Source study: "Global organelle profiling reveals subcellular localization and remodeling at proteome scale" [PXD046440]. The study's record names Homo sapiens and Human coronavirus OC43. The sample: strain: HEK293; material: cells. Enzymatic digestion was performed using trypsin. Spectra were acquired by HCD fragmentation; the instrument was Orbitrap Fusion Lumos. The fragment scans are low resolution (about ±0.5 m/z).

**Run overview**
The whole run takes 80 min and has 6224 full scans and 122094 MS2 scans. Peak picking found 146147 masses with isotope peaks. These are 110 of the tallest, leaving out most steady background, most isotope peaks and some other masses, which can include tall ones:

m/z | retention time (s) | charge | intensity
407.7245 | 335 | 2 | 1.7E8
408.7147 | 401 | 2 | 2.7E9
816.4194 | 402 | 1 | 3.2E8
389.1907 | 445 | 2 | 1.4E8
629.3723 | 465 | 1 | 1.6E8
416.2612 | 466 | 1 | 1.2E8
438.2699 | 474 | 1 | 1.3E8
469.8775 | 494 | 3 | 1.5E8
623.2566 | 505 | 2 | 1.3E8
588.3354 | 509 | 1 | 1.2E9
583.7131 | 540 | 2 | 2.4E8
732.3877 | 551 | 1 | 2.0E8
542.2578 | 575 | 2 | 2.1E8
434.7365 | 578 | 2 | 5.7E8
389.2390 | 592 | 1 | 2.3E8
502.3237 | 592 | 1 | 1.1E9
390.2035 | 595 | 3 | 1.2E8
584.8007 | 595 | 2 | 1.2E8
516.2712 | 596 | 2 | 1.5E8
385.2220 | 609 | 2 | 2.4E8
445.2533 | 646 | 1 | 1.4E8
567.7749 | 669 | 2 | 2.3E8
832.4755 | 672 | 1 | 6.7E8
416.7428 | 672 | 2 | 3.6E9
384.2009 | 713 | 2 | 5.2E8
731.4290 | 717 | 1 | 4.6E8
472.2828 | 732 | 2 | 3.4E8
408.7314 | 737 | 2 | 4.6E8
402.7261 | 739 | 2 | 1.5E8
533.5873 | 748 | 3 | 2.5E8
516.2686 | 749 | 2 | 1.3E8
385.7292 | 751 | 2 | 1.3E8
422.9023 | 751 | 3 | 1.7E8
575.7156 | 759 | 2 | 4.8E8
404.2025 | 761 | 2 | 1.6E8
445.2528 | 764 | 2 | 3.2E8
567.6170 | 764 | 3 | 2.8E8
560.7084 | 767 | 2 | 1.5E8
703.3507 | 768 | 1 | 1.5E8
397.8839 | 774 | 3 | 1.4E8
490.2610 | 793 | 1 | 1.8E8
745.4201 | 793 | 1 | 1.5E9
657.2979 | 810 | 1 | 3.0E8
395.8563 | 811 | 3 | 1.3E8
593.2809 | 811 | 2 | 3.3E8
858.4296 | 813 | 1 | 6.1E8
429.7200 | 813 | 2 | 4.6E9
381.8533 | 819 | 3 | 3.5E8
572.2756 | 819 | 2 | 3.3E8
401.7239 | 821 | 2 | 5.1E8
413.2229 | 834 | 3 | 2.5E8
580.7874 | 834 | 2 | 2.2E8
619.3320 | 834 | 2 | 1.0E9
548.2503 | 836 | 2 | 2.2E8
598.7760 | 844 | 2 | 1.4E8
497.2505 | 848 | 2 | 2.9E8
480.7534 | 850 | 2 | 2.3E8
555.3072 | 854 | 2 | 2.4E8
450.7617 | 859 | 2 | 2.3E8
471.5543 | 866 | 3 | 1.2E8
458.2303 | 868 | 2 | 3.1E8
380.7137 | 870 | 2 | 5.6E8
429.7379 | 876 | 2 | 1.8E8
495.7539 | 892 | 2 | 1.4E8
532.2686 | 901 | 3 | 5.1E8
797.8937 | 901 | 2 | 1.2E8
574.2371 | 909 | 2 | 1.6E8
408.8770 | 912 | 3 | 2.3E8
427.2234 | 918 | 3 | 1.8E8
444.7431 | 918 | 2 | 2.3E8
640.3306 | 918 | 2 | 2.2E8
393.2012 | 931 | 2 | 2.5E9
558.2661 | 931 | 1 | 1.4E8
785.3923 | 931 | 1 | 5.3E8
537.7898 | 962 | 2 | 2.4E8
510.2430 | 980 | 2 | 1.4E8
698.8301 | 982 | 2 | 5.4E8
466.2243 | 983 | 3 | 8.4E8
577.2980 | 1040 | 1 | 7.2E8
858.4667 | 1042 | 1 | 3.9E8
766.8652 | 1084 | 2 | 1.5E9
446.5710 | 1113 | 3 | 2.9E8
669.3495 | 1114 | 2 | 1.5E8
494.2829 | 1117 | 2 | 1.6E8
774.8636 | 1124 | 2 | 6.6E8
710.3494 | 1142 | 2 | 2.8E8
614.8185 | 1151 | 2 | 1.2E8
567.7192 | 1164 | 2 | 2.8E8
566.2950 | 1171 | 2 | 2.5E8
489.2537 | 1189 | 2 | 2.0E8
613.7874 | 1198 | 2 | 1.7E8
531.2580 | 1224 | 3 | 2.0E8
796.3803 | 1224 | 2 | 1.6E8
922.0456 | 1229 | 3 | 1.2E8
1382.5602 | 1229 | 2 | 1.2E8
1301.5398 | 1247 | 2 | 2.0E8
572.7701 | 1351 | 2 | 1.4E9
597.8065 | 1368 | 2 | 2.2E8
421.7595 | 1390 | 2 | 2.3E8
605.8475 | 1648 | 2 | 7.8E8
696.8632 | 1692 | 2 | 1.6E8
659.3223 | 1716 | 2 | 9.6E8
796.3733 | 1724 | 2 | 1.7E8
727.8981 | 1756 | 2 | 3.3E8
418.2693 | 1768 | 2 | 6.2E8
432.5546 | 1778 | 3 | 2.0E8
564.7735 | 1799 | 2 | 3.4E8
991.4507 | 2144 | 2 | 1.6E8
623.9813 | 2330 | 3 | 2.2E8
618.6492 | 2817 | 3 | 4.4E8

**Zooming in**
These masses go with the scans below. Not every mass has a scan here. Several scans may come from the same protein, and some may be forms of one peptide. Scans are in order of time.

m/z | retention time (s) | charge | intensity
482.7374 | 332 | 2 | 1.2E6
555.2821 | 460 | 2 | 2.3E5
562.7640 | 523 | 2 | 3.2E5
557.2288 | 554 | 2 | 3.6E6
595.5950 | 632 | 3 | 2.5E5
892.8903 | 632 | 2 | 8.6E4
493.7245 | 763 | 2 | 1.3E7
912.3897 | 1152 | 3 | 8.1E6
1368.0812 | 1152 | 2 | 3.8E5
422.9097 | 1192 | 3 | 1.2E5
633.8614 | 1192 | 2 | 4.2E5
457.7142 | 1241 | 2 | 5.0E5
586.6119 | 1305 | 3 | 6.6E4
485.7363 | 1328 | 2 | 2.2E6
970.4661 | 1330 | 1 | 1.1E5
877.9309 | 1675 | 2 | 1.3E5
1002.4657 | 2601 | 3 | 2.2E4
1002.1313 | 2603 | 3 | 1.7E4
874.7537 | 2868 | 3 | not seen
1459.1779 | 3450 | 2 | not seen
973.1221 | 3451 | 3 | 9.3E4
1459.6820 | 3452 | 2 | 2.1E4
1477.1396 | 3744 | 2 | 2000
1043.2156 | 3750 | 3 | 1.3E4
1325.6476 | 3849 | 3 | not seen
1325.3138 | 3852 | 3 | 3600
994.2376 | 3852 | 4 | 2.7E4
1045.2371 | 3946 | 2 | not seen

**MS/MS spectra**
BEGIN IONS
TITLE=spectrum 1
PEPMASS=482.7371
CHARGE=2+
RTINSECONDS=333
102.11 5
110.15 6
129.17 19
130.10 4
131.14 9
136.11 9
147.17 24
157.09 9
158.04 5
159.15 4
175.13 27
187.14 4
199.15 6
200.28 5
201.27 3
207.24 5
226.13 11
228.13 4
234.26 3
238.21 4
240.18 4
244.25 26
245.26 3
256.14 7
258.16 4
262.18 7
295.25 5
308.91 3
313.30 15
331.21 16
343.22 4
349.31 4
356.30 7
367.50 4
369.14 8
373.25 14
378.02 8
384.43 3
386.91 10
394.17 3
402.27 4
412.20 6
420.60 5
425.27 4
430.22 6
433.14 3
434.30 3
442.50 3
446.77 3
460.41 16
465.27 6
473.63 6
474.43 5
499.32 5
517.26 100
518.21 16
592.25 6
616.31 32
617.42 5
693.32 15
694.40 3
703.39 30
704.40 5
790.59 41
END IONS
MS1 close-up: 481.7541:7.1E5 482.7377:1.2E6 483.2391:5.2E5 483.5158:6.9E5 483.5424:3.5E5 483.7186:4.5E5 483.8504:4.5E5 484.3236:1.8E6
Candidates, best first:
1. SSSSVGSPTR, probability 99%
Fragment annotation: 147.17 [a2+]; 157.09 [b2-H2O+ or y1-H2O+]; 175.13 [b2+ or y1+]; 244.25 [b3-H2O+]; 258.16 [y2-H2O+]; 262.18 [b3+]; 331.21 [b4-H2O+]; 349.31 [b4+]; 356.30 [y3-NH3+]; 373.25 [y3+]; 386.91 [y8-H2O++]; 430.22 [b5-H2O+]; 460.41 [y4+]; 499.32 [y5-H2O+]; 517.26 [y5+]; 518.21 [y5+ isotope]; 592.25 [b7+]; 616.31 [y6+]; 617.42 [y6+ isotope]; 703.39 [y7+]; 704.40 [y7+ isotope]; 790.59 [y8+]

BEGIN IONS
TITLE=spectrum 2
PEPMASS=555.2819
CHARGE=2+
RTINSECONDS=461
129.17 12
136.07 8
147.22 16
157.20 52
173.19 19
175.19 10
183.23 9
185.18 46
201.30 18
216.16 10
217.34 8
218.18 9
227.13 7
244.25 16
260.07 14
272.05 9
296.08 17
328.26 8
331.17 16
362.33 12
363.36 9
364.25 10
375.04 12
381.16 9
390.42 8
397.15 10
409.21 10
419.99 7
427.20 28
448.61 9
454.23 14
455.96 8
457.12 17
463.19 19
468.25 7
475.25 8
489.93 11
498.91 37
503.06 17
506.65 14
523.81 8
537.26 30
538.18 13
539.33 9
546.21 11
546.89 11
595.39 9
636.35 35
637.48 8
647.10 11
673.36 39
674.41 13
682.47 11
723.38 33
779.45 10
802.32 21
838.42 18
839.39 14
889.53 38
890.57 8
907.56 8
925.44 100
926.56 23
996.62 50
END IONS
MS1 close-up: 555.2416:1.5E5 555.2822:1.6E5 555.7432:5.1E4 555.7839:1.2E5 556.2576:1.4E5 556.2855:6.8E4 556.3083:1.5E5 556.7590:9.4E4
Candidates, best first:
1. IASDSPHASPK, probability 99%
Fragment annotation: 129.17 [y1-H2O+]; 147.22 [y1+]; 157.20 [a2+]; 185.18 [b2+]; 227.13 [y2-NH3+]; 244.25 [y2+ or a3+]; 272.05 [b3+]; 331.17 [y3+]; 362.33 [y7++]; 419.99 [y8++]; 463.19 [y9++]; 498.91 [y10++]; 539.33 [y5+]; 546.21 [precursor-H2O++]; 636.35 [y6+]; 637.48 [y6+ isotope]; 723.38 [y7+]; 779.45 [b8+]; 838.42 [y8+]; 925.44 [y9+]; 926.56 [y9+ isotope]; 996.62 [y10+]

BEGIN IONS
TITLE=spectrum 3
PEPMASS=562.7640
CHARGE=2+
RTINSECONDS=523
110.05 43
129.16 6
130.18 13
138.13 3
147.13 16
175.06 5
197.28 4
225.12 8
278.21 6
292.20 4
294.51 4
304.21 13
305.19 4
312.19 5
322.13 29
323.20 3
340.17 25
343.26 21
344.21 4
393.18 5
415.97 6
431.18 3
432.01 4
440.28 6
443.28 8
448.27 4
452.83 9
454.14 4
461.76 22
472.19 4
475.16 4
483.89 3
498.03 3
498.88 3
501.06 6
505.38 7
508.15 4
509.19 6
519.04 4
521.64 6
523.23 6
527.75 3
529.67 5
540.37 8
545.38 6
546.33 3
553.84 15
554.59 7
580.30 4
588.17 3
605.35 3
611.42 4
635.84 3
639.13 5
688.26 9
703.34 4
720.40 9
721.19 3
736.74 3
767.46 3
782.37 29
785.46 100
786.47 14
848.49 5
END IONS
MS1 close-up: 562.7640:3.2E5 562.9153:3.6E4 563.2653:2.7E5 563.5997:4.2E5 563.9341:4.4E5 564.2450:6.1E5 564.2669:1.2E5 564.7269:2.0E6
Candidates, best first:
1. DSHPSEEPVK, probability 99%
Fragment annotation: 110.05 [Imm-H]; 129.16 [y1-H2O+]; 130.18 [y1-NH3+]; 147.13 [y1+]; 175.06 [a2+]; 312.19 [a3+]; 322.13 [b3-H2O+]; 340.17 [b3+]; 343.26 [y3+]; 452.83 [y8-H2O++]; 461.76 [y8++]; 553.84 [precursor-H2O++]; 688.26 [y6+]; 767.46 [y7-H2O+]; 782.37 [b7+]; 785.46 [y7+]; 786.47 [y7+ isotope]

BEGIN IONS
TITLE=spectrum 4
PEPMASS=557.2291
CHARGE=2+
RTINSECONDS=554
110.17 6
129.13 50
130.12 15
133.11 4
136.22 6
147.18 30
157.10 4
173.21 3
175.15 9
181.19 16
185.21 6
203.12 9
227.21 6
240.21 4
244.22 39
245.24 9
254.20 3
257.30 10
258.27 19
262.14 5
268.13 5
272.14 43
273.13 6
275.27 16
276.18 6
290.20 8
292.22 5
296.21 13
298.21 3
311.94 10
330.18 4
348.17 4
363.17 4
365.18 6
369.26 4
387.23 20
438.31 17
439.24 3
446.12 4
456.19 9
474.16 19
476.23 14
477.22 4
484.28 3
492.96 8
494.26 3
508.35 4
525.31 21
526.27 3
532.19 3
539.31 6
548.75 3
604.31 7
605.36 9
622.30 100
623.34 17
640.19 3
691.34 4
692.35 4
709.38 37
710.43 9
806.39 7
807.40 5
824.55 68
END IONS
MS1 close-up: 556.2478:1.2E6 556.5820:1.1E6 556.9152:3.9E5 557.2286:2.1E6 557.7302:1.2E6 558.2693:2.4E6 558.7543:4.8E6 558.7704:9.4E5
Candidates, best first:
1. EC[+57.0215]DSPSYQK, probability 99%
Fragment annotation: 129.13 [y1-H2O+]; 136.22 [Imm-Y]; 147.18 [y1+]; 257.30 [y2-H2O+]; 258.27 [y2-NH3+]; 262.14 [a2+]; 272.14 [b2-H2O+]; 275.27 [y2+]; 290.20 [b2+]; 311.94 [y5++]; 387.23 [b3-H2O+]; 438.31 [y3+]; 439.24 [y3+ isotope]; 474.16 [b4-H2O+]; 508.35 [y4-NH3+]; 525.31 [y4+]; 526.27 [y4+ isotope]; 604.31 [y5-H2O+]; 605.36 [y5-NH3+]; 622.30 [y5+]; 623.34 [y5+ isotope]; 691.34 [y6-H2O+]; 692.35 [y6-NH3+]; 709.38 [y6+]; 710.43 [y6+ isotope]; 806.39 [y7-H2O+]; 824.55 [y7+]

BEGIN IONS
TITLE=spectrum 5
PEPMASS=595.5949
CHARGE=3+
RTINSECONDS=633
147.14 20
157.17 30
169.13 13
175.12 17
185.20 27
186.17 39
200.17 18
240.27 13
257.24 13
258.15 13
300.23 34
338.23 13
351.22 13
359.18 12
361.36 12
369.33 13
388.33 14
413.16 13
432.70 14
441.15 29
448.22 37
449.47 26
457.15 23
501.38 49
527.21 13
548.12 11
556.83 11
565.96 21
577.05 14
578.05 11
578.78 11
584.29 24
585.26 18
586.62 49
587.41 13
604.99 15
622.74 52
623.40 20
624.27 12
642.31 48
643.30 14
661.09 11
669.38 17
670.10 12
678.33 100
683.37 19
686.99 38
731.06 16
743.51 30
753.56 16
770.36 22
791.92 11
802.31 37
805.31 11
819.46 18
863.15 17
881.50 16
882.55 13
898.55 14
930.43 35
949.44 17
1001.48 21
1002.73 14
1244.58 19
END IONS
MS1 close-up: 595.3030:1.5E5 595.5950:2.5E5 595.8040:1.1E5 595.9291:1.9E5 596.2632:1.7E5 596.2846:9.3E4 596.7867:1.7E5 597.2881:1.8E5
Candidates, best first:
1. ANNLQNEAQC[+57.0215]GHSADR, probability 99%
Fragment annotation: 157.17 [y1-H2O+]; 169.13 [b2-NH3+]; 175.12 [y1+]; 186.17 [b2+]; 300.23 [b3+]; 361.36 [y3+]; 413.16 [b4+]; 448.22 [y4+]; 501.38 [y9++]; 565.96 [y10++]; 622.74 [y11++]; 642.31 [y6+]; 643.30 [y6+ isotope]; 669.38 [b12++]; 686.99 [y12++]; 743.51 [y13++]; 802.31 [y7+]; 930.43 [y8+]; 1001.48 [y9+]; 1244.58 [y11+]

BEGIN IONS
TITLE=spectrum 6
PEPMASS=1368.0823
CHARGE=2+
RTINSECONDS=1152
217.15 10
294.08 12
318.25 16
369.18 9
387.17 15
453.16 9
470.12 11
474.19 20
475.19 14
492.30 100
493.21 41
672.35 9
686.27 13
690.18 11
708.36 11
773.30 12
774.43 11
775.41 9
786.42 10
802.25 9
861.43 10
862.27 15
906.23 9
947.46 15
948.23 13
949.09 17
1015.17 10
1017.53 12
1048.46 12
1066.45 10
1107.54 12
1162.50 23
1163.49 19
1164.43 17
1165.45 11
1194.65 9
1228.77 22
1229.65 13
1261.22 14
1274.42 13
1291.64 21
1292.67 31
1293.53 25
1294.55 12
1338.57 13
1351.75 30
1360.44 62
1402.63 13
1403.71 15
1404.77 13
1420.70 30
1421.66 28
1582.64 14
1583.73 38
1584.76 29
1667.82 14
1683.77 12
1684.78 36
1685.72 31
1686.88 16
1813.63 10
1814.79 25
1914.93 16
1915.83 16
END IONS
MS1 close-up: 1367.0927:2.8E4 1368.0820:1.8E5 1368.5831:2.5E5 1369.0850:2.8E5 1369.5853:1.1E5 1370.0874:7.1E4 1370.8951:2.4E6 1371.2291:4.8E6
Candidates, best first:
1. SETSTSDNTETYQENTSSSGHPTFK, probability 99%
Fragment annotation: 217.15 [b2+]; 294.08 [y2+]; 318.25 [b3+]; 387.17 [b4-H2O+]; 492.30 [y4+]; 493.21 [y4+ isotope]; 686.27 [y6+]; 690.18 [b7-H2O+]; 708.36 [b7+]; 773.30 [y7+]; 906.23 [b9-NH3+]; 947.46 [y9+]; 1048.46 [y10+]; 1162.50 [y11+]; 1163.49 [y11+ isotope]; 1291.64 [y12+]; 1402.63 [y13-NH3+]; 1403.71 [y13-NH3+ isotope]; 1582.64 [y14+]; 1683.77 [y15+]

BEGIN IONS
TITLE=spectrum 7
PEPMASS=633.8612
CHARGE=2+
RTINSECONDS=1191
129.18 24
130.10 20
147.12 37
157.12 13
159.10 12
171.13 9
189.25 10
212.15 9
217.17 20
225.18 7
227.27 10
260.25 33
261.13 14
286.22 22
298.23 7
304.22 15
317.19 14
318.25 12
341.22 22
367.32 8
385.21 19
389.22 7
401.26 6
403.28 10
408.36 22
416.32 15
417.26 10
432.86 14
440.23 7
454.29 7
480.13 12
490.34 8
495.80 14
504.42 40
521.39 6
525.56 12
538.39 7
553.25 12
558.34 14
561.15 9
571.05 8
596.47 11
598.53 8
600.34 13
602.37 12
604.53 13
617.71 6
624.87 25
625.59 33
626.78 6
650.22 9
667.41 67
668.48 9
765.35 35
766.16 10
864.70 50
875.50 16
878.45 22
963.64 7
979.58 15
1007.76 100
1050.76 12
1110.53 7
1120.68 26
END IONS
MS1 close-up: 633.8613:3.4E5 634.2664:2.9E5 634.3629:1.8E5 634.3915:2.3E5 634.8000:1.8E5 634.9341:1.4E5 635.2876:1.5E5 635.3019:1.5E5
Candidates, best first:
1. RPISVNPNEIK, probability 99%
Fragment annotation: 129.18 [a1+ or y1-H2O+]; 147.12 [y1+]; 260.25 [y2+]; 367.32 [b3+]; 389.22 [y3+]; 454.29 [b4+]; 504.42 [b9++]; 553.25 [b5+]; 600.34 [y5+]; 624.87 [precursor-H2O++]; 667.41 [b6+]; 668.48 [b6+ isotope]; 878.45 [b8+]; 979.58 [a9+]; 1007.76 [b9+]; 1110.53 [y10+]; 1120.68 [b10+]

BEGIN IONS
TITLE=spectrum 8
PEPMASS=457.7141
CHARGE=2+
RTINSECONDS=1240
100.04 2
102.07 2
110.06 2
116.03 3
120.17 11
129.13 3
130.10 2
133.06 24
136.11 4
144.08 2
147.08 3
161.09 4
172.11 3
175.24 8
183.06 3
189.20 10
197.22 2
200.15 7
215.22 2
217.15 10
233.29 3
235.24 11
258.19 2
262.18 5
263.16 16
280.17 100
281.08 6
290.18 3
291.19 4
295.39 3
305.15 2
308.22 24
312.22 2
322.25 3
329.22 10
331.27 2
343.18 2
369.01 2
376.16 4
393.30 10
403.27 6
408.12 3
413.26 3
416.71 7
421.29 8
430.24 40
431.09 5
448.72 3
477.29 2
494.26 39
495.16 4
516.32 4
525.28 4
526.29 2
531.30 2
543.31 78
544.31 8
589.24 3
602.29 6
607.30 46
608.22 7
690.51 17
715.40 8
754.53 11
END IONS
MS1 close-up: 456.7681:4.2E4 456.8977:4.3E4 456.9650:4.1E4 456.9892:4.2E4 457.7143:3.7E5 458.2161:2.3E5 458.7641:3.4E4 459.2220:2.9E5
Candidates, best first:
1. C[+57.0215]FLTAM[+15.9949]R, probability 99%
Fragment annotation: 120.17 [Imm-F]; 133.06 [a1+]; 175.24 [y1+]; 280.17 [a2+]; 290.18 [b2-H2O+]; 308.22 [b2+]; 322.25 [y2+]; 393.30 [y3+ or a3+]; 403.27 [b3-H2O+]; 421.29 [b3+]; 477.29 [y4-NH3+]; 494.26 [y4+]; 495.16 [y4+ isotope]; 607.30 [y5+]; 608.22 [y5+ isotope]; 754.53 [y6+]

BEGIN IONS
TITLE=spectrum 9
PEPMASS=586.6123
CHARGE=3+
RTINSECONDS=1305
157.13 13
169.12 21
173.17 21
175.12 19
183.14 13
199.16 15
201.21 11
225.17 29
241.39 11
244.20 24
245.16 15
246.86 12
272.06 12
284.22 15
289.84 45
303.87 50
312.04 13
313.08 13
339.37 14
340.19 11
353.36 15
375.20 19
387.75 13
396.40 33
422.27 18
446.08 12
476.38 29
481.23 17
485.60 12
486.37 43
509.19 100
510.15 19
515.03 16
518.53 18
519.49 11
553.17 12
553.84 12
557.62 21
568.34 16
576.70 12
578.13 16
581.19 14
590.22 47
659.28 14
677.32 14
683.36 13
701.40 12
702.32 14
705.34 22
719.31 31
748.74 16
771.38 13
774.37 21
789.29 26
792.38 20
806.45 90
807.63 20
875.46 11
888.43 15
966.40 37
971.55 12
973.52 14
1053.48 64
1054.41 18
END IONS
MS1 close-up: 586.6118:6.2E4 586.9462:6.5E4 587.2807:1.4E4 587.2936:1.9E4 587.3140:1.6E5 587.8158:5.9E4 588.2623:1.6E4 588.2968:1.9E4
Candidates, best first:
1. SHNGLPVSC[+57.0215]SENTLSR, probability 99%
Fragment annotation: 157.13 [y1-H2O+]; 175.12 [y1+]; 225.17 [b2+]; 303.87 [b6++]; 353.36 [b7++]; 375.20 [y3+]; 387.75 [b8-H2O++]; 396.40 [b8++]; 476.38 [y4+]; 481.23 [a5+]; 509.19 [b5+]; 510.15 [b5+ isotope]; 590.22 [y5+]; 677.32 [a7+]; 683.36 [b13-H2O++]; 701.40 [y13-H2O++ or y6-H2O+]; 702.32 [y6-NH3+]; 705.34 [b7+]; 719.31 [y6+]; 748.74 [b14++]; 774.37 [b8-H2O+]; 792.38 [b8+ or b15++]; 806.45 [y7+]; 807.63 [y7+ isotope]; 966.40 [y8+]; 1053.48 [y9+]; 1054.41 [y9+ isotope]

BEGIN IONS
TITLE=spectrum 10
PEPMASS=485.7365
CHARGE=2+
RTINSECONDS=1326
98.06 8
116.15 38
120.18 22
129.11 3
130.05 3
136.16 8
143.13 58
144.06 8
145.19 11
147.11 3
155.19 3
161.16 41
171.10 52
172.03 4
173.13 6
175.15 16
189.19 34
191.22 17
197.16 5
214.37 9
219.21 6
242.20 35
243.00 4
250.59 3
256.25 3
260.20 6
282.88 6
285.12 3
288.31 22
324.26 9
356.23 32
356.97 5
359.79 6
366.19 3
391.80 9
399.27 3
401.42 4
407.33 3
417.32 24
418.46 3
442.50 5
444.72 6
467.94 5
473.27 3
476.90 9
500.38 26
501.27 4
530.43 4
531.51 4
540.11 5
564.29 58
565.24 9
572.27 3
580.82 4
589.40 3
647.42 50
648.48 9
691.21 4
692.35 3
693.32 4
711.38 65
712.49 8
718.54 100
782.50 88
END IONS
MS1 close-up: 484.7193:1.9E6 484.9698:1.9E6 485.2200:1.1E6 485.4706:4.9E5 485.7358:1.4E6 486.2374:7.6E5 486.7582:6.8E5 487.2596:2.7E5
Candidates, best first:
1. STC[+57.0215]NTFLK, probability 90%
Fragment annotation: 120.18 [Imm-F]; 129.11 [y1-H2O+]; 147.11 [y1+]; 161.16 [a2+]; 171.10 [b2-H2O+]; 189.19 [b2+]; 242.20 [y2-H2O+]; 260.20 [y2+]; 391.80 [y6++]; 407.33 [y3+]; 476.90 [precursor-H2O++]; 564.29 [b5+]; 565.24 [b5+ isotope]; 693.32 [b6-H2O+]; 711.38 [b6+]; 712.49 [b6+ isotope]; 782.50 [y6+]

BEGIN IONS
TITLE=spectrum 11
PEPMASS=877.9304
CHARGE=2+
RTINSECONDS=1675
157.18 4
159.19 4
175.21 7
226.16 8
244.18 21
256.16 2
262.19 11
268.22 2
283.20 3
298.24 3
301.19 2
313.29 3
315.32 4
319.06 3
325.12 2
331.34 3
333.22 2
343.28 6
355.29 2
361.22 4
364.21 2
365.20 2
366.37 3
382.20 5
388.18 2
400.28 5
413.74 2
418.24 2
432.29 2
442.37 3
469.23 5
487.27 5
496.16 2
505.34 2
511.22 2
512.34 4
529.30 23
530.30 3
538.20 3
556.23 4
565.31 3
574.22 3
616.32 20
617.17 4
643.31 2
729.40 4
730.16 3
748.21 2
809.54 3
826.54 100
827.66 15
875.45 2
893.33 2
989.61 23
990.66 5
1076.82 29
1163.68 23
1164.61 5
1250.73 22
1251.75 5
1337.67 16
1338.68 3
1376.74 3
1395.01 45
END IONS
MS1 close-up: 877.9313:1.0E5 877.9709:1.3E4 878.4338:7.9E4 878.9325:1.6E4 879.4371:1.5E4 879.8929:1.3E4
Candidates, best first:
1. SSSVGSSSSYPISPAVSR, probability 98%
Fragment annotation: 244.18 [b3-H2O+ or y2-H2O+]; 262.19 [b3+ or y2+]; 333.22 [a4+]; 400.28 [b5-H2O+]; 418.24 [b5+]; 432.29 [y4+]; 487.27 [b6-H2O+]; 505.34 [b6+]; 512.34 [y5-NH3+]; 529.30 [y5+]; 530.30 [y5+ isotope]; 616.32 [y6+]; 617.17 [y6+ isotope]; 729.40 [y7+]; 809.54 [y8-NH3+]; 826.54 [y8+]; 827.66 [y8+ isotope]; 989.61 [y9+]; 990.66 [y9+ isotope]; 1076.82 [y10+]; 1163.68 [y11+]; 1164.61 [y11+ isotope]; 1250.73 [y12+]; 1251.75 [y12+ isotope]; 1337.67 [y13+]; 1338.68 [y13+ isotope]; 1395.01 [y14+]

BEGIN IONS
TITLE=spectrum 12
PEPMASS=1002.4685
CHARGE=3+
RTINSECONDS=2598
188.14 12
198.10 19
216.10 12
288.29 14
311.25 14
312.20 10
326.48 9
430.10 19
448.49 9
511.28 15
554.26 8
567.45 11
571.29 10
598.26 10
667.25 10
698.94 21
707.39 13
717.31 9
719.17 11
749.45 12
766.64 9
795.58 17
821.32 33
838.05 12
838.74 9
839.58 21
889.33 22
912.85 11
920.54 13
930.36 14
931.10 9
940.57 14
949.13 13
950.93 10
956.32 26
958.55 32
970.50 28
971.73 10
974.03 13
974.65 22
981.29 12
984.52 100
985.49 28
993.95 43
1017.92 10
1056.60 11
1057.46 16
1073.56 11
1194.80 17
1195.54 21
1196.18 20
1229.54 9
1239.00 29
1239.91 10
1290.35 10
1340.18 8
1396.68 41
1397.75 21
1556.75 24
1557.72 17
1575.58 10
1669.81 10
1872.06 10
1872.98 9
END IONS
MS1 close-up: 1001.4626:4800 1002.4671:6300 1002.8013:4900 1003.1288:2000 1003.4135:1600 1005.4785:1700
Candidates, best first:
1. NTITVSPFSGESDIC[+57.0215]PQDSSTN[+0.9840]IHELR, probability 45%
2. NTITVSPFSGESDIC[+57.0215]PQDSSTNIHELR at M+1, probability 30%
Fragment annotation (top candidate): 188.14 [a2+]; 198.10 [b2-H2O+]; 216.10 [b2+]; 288.29 [y2+]; 311.25 [b3-H2O+]; 430.10 [b4+]; 511.28 [b5-H2O+]; 554.26 [y4+]; 567.45 [b11++]; 598.26 [b6-H2O+]; 667.25 [y5+]; 931.10 [y25+++]; 958.55 [y26-H2O+++]; 970.50 [y8+]; 1057.46 [y9+]; 1073.56 [y19++]; 1195.54 [y21++]; 1239.00 [y22++]

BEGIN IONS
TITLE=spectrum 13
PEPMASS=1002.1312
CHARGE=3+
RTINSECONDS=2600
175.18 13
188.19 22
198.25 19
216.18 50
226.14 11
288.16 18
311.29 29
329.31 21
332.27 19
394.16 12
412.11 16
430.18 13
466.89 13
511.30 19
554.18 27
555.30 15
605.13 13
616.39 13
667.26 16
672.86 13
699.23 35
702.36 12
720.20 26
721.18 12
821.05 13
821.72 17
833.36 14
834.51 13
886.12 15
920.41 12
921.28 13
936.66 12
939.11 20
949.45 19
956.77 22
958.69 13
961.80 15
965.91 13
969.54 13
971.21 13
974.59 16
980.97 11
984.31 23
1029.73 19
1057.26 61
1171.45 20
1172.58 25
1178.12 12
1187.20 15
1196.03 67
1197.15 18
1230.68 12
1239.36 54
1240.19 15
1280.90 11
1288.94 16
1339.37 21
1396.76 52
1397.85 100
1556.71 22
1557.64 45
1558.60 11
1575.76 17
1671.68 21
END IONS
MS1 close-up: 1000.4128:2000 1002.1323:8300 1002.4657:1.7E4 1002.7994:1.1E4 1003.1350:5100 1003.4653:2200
Candidates, best first:
1. NTITVSPFSGESDIC[+57.0215]PQDSSTNIHELR, probability 99%
Fragment annotation: 175.18 [y1+]; 188.19 [a2+]; 198.25 [b2-H2O+]; 216.18 [b2+]; 288.16 [y2+]; 311.29 [b3-H2O+]; 329.31 [b3+]; 430.18 [b4+]; 511.30 [b5-H2O+]; 554.18 [y4+]; 616.39 [b6+]; 667.26 [y5+]; 699.23 [y12++]; 936.66 [y16++]; 965.91 [b18-H2O++]; 969.54 [y8+]; 1029.73 [y18++]; 1171.45 [y10+]; 1396.76 [y12+]; 1556.71 [y13+]

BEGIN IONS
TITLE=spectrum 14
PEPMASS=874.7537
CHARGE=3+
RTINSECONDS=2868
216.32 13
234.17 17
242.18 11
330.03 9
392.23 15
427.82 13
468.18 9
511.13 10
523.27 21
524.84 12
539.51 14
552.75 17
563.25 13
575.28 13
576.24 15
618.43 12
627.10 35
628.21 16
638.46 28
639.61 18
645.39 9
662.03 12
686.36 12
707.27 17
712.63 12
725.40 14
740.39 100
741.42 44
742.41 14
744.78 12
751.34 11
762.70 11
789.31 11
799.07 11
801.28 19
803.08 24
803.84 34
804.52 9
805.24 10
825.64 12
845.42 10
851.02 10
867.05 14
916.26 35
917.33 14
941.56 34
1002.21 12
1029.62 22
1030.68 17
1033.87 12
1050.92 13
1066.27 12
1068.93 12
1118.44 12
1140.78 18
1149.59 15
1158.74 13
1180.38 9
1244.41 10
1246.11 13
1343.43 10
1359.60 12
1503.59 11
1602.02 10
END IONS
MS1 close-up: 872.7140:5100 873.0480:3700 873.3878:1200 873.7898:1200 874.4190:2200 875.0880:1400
Candidates, best first:
1. LM[+15.9949]TGHAIPPSQLDSQIDDFTGFSK at M+1, probability 90%
Fragment annotation: 234.17 [y2+]; 539.51 [y5+]; 575.28 [b11++]; 627.10 [b6+]; 628.21 [b6+ isotope]; 686.36 [y6+]; 740.39 [b7+]; 741.42 [b7+ isotope]; 801.28 [y7+ or y14++]; 916.26 [y8+]; 917.33 [y8+ isotope]; 941.56 [y17++]; 1029.62 [y9+]; 1030.68 [y9+ isotope]; 1149.59 [b11+]; 1244.41 [y11+]; 1359.60 [y12+]

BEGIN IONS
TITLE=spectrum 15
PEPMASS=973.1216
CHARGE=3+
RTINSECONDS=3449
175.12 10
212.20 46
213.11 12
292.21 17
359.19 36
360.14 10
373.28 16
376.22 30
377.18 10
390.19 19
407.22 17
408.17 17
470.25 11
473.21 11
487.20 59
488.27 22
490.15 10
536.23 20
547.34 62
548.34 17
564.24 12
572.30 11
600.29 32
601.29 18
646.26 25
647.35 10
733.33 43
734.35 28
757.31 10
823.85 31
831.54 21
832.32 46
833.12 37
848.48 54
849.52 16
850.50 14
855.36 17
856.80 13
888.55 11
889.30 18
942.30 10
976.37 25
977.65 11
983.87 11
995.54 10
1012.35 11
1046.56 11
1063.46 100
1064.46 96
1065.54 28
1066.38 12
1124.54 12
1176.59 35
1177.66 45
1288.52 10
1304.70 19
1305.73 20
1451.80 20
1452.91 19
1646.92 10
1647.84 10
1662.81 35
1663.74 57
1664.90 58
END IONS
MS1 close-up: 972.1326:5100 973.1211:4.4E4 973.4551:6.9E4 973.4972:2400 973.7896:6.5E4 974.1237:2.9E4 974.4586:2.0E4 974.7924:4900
Candidates, best first:
1. YQDEYGVSSIIPNFQISQDSVGNSNR, probability 99%
Fragment annotation: 175.12 [y1+]; 292.21 [b2+]; 359.19 [y3-NH3+]; 360.14 [y3-NH3+ isotope]; 376.22 [y3+]; 377.18 [y3+ isotope]; 390.19 [b3-NH3+]; 407.22 [b3+]; 473.21 [y4-NH3+]; 490.15 [y4+]; 536.23 [b4+]; 547.34 [y5+]; 548.34 [y5+ isotope]; 646.26 [y6+]; 647.35 [y6+ isotope]; 733.33 [y7+]; 832.32 [y15++]; 848.48 [y8+]; 849.52 [y8+ isotope]; 855.36 [b7+]; 888.55 [y16++]; 942.30 [b8+]; 976.37 [y9+]; 1012.35 [b9-NH3+]; 1046.56 [y10-NH3+]; 1063.46 [y10+]; 1124.54 [b10-H2O+]; 1176.59 [y11+]; 1304.70 [y12+]; 1451.80 [y13+]; 1452.91 [y13+ isotope]; 1662.81 [y15+]

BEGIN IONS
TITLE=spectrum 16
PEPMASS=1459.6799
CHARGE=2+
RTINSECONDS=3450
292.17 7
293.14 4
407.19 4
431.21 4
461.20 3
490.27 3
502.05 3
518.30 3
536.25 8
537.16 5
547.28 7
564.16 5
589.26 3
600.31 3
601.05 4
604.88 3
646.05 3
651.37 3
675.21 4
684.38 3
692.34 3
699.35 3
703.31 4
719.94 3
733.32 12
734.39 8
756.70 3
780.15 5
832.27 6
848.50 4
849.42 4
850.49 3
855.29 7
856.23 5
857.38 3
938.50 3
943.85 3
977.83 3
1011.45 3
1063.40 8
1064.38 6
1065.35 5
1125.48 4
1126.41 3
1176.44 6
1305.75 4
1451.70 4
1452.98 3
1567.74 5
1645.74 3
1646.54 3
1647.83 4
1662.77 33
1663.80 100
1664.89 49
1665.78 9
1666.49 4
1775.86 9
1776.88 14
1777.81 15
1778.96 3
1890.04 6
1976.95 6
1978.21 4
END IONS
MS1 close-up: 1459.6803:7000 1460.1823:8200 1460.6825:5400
Candidates, best first:
1. YQDEYGVSSIIPN[+0.9840]FQISQDSVGNSNR, probability 45%
2. YQDEYGVSSIIPNFQ[+0.9840]ISQDSVGNSNR, probability 40%
3. YQDEYGVSSIIPNFQISQ[+0.9840]DSVGNSNR, probability 10%
Fragment annotation (top candidate): 292.17 [b2+]; 407.19 [b3+]; 490.27 [y4+]; 518.30 [b4-H2O+]; 536.25 [b4+]; 547.28 [y5+]; 699.35 [b5+]; 733.32 [y7+]; 848.50 [y8+]; 855.29 [b7+]; 856.23 [b7+ isotope]; 1011.45 [b9-H2O+]; 1063.40 [y10+]; 1064.38 [y10+ isotope]; 1125.48 [b10-NH3+]; 1126.41 [b10-NH3+ isotope]; 1176.44 [y11+]; 1451.70 [y13+]; 1645.74 [y15-H2O+]; 1646.54 [y15-H2O+ isotope]; 1663.80 [y15+]; 1664.89 [y15+ isotope]; 1776.88 [y16+]; 1777.81 [y16+ isotope]; 1890.04 [y17+]; 1976.95 [y18+]

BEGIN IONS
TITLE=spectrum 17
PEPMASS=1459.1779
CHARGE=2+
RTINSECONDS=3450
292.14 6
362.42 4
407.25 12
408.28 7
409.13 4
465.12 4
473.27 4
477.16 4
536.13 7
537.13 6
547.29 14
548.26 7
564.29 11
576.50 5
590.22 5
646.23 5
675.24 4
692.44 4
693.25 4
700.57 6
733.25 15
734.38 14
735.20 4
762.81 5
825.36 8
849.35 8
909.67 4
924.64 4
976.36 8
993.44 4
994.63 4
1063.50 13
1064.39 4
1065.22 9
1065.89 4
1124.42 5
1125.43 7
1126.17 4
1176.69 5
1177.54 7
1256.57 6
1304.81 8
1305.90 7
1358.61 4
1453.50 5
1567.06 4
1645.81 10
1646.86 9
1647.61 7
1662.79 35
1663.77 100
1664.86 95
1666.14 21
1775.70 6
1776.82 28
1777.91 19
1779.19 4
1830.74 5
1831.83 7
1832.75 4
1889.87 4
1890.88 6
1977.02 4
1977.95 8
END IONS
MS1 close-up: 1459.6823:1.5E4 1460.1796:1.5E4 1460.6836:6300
Same neutral mass as scan 15, in a different charge state and at about the same time. The peaks in common include that scan's b4+, y5+, y6+, y7+, y9+, y10+, y11+ and y15+.
Candidates, best first:
1. YQDEYGVSSIIPNFQISQDSVGNSNR, probability 90%
Fragment annotation: 292.14 [b2+]; 407.25 [b3+]; 473.27 [y4-NH3+]; 536.13 [b4+]; 547.29 [y5+]; 646.23 [y6+]; 733.25 [y7+]; 976.36 [y9+]; 1063.50 [y10+]; 1064.39 [y10+ isotope]; 1124.42 [b10-H2O+]; 1125.43 [b10-NH3+]; 1176.69 [y11+]; 1304.81 [y12+ or y24-H2O++]; 1645.81 [y15-NH3+]; 1646.86 [y15-NH3+ isotope]; 1662.79 [y15+]; 1775.70 [y16+]

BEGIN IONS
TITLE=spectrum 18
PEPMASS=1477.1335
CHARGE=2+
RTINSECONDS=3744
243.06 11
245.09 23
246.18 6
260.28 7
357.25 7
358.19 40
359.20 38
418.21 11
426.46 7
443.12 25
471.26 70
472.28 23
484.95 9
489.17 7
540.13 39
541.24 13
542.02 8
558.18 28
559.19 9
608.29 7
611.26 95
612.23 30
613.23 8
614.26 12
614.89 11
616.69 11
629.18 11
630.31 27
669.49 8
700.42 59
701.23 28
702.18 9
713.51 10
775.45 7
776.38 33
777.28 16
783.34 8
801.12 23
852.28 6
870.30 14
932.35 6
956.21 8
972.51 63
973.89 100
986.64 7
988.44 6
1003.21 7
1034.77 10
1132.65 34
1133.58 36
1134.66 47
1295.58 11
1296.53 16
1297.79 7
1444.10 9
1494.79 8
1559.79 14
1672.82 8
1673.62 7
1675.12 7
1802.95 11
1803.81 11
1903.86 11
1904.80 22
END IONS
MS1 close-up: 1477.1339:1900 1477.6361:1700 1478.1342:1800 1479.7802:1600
Candidates, best first:
1. [+42.0106]-AEDLSAATSYTEDDFYC[+57.0215]PVC[+57.0215]QEVLK, probability 99%
Fragment annotation: 243.06 [b2+]; 260.28 [y2+]; 358.19 [b3+]; 443.12 [a4+]; 471.26 [b4+]; 472.28 [b4+ isotope]; 540.13 [b5-H2O+]; 541.24 [b5-H2O+ isotope]; 558.18 [b5+]; 559.19 [b5+ isotope]; 611.26 [b6-H2O+]; 612.23 [b6-H2O+ isotope]; 629.18 [b6+]; 700.42 [b7+]; 701.23 [b7+ isotope]; 776.38 [y6+]; 777.28 [y6+ isotope]; 783.34 [b8-H2O+]; 801.12 [b8+]; 870.30 [b9-H2O+]; 972.51 [y8+]; 1132.65 [y9+]; 1134.66 [b11-H2O+]; 1295.58 [y10+]; 1672.82 [y13+]; 1673.62 [y13+ isotope]

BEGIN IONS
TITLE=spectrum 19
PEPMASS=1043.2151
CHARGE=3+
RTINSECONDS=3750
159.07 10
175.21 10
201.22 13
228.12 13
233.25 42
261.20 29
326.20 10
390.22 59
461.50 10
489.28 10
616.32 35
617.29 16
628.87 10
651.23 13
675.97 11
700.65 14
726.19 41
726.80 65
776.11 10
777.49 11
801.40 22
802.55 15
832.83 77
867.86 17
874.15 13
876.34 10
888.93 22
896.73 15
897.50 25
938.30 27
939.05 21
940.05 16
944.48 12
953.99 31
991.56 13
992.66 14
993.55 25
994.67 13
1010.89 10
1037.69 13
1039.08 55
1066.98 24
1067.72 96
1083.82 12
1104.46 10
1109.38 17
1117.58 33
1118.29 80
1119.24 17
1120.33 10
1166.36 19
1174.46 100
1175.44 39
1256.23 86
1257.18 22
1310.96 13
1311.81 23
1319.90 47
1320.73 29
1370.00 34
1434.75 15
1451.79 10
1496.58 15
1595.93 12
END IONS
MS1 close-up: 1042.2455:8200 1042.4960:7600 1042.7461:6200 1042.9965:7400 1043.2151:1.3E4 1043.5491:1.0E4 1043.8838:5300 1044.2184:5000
Candidates, best first:
1. FLEVQYLTGGLIEPDTPGRVPLDEALQ[+0.9840]R, probability 40%
Fragment annotation: 175.21 [y1+]; 233.25 [a2+]; 261.20 [b2+]; 390.22 [b3+]; 489.28 [b4+]; 726.80 [y13++]; 832.83 [y15++]; 897.50 [y16++]; 953.99 [y17++]; 1010.89 [y18++]; 1039.08 [y19++]; 1067.72 [y20++]; 1118.29 [y21++]; 1174.46 [y22++]; 1256.23 [y23++ or b23++]; 1370.00 [y25++]

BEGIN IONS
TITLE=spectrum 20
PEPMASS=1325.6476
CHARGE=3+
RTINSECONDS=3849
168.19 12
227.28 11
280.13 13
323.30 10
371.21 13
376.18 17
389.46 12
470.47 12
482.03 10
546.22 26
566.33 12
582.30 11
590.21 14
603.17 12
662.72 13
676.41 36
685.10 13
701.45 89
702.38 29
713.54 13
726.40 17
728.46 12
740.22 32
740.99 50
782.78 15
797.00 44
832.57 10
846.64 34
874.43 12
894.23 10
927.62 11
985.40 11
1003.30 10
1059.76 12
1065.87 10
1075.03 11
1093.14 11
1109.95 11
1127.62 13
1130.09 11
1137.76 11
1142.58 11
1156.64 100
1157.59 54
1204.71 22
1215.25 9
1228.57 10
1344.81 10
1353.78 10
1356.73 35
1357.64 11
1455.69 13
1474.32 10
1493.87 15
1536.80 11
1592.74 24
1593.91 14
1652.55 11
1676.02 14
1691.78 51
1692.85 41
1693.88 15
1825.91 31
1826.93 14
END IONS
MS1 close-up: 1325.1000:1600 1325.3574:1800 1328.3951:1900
Candidates, best first:
1. LLDHC[+57.0215]NSNHLFQIVPVTC[+57.0215]PIC[+57.0215]VSLPWGDPSQITR at M+1, probability 65%
2. LLDHC[+57.0215]NSNHLFQIVPVTC[+57.0215]PIC[+57.0215]VSLPWGDPSQ[+0.9840]ITR, probability 5%
Fragment annotation (top candidate): 227.28 [b2+]; 371.21 [y3-H2O+]; 389.46 [y3+]; 546.22 [b9++]; 603.17 [b10++]; 676.41 [b11++]; 701.45 [y6+]; 702.38 [y6+ isotope]; 728.46 [y13++]; 740.22 [b12++]; 797.00 [b13++]; 846.64 [b14++]; 1059.76 [y9+]; 1075.03 [b18++]; 1156.64 [y10+]; 1157.59 [y10+ isotope]; 1204.71 [b10+]; 1356.73 [y12+]; 1357.64 [y12+ isotope]; 1455.69 [y13+]; 1592.74 [b13+]; 1593.91 [b13+ isotope]; 1691.78 [b14+]; 1692.85 [b14+ isotope]; 1825.91 [y16+]; 1826.93 [y16+ isotope]

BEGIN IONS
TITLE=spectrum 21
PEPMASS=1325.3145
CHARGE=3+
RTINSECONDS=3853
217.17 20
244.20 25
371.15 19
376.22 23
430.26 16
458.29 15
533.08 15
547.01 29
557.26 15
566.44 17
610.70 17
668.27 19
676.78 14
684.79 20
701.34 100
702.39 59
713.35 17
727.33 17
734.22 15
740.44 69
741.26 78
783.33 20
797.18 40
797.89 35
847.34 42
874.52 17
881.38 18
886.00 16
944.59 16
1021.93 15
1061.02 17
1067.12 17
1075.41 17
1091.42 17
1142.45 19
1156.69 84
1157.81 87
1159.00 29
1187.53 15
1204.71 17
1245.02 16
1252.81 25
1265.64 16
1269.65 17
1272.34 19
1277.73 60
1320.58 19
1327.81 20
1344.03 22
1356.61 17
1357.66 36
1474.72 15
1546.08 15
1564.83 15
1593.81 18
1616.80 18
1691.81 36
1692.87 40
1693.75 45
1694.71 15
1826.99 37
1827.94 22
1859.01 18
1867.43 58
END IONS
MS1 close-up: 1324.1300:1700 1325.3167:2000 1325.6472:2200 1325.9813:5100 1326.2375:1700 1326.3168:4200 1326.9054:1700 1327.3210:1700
Candidates, best first:
1. LLDHC[+57.0215]NSNHLFQIVPVTC[+57.0215]PIC[+57.0215]VSLPWGDPSQITR, probability 90%
Fragment annotation: 371.15 [y3-H2O+]; 676.78 [b11++]; 701.34 [y6+]; 702.39 [y6+ isotope]; 740.44 [b12++]; 797.18 [b13++]; 944.59 [b16++]; 1075.41 [b18++]; 1091.42 [b9+]; 1142.45 [y20++]; 1156.69 [y10+]; 1187.53 [b10-NH3+]; 1204.71 [b10+]; 1269.65 [y11+]; 1344.03 [b23-H2O++]; 1356.61 [y12+]; 1564.83 [a13+]; 1691.81 [b14+]; 1692.87 [b14+ isotope]

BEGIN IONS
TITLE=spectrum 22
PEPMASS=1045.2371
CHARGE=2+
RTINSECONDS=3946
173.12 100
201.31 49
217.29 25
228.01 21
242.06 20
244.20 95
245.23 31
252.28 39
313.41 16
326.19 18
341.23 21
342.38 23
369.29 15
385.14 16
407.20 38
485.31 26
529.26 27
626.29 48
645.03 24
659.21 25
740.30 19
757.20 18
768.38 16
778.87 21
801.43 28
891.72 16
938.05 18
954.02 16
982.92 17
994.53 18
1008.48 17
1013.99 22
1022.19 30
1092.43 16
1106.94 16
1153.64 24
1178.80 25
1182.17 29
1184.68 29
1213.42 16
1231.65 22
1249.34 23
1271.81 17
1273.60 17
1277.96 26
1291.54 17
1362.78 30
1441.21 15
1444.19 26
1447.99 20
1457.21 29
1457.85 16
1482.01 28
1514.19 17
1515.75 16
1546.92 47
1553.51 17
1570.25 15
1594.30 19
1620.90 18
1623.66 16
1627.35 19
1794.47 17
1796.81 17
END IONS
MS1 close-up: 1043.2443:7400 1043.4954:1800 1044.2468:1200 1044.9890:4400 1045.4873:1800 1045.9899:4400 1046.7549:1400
Candidates, best first: none found

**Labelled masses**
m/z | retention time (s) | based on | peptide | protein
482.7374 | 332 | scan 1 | SSSSVGSPTR | TANC2
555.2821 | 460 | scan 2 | IASDSPHASPK | TANC2
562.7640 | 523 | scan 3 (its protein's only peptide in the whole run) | DSHPSEEPVK | DDX59 (rests on one peptide)
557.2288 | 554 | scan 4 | EC[+57.0215]DSPSYQK | CT45A2 (or a close relative)
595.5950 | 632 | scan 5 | ANNLQNEAQC[+57.0215]GHSADR | AGBL5
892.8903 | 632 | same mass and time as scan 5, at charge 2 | ANNLQNEAQC[+57.0215]GHSADR | AGBL5
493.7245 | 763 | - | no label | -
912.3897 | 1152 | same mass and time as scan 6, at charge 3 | SETSTSDNTETYQENTSSSGHPTFK | RNF138
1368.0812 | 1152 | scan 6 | SETSTSDNTETYQENTSSSGHPTFK | RNF138
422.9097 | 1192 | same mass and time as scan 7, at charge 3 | RPISVNPNEIK | TANC2
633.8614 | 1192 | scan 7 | RPISVNPNEIK | TANC2
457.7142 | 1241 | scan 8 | C[+57.0215]FLTAM[+15.9949]R | RNF138
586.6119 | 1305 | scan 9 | SHNGLPVSC[+57.0215]SENTLSR | AGBL5
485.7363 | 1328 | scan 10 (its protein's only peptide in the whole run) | STC[+57.0215]NTFLK | PLEKHA8P1 (or a close relative) (rests on one peptide)
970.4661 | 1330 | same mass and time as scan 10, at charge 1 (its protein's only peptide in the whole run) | STC[+57.0215]NTFLK | PLEKHA8P1 (or a close relative) (rests on one peptide)
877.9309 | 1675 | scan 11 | SSSVGSSSSYPISPAVSR | PLEC
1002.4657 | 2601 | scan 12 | NTITVSPFSGESDIC[+57.0215]PQDSSTN[+0.9840]IHELR (only a guess) | PNPLA2, if the peptide is right
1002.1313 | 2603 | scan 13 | NTITVSPFSGESDIC[+57.0215]PQDSSTNIHELR | PNPLA2
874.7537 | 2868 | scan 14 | LM[+15.9949]TGHAIPPSQLDSQIDDFTGFSK at M+1 | CT45A2 (or a close relative)
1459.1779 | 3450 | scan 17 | YQDEYGVSSIIPNFQISQDSVGNSNR | RNF138
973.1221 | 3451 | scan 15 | YQDEYGVSSIIPNFQISQDSVGNSNR | RNF138
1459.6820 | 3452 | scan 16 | YQDEYGVSSIIPN[+0.9840]FQISQDSVGNSNR (site uncertain) | RNF138
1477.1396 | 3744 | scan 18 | [+42.0106]-AEDLSAATSYTEDDFYC[+57.0215]PVC[+57.0215]QEVLK | RNF138
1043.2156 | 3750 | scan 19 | FLEVQYLTGGLIEPDTPGRVPLDEALQ[+0.9840]R (only a guess) | PLEC, if the peptide is right
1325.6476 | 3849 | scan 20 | LLDHC[+57.0215]NSNHLFQIVPVTC[+57.0215]PIC[+57.0215]VSLPWGDPSQITR at M+1 (uncertain) | RNF138, if the peptide is right
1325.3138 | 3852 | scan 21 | LLDHC[+57.0215]NSNHLFQIVPVTC[+57.0215]PIC[+57.0215]VSLPWGDPSQITR | RNF138
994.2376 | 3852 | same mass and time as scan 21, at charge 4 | LLDHC[+57.0215]NSNHLFQIVPVTC[+57.0215]PIC[+57.0215]VSLPWGDPSQITR | RNF138
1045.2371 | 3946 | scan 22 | no label | -

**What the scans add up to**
- Scans 1, 2 and 7: 3 peptides of Protein TANC2 (TANC2, Q9HCD6). These scans cover residues 396-406, 1470-1479 and 1753-1763 of its 1990 residues.
- Scans 4 and 14: 2 peptides of Cancer/testis antigen family 45 member A2 (CT45A2, Q5DJT8). These scans cover residues 21-29 and 58-81 of its 189 residues. Each could also come from a close relative.
- Scans 5 and 9: 2 peptides of Cytosolic carboxypeptidase-like protein 5 (AGBL5, Q8NDL9). These scans cover residues 368-383 and 623-638 of its 886 residues.
- Scans 6, 8, 15, 16, 17, 18 and 21: 5 peptides of E3 ubiquitin-protein ligase RNF138 (RNF138, Q8WVD3). These scans cover residues 2-26, 42-48, 108-158 and 172-205 of its 245 residues. Scan 20 may belong here too.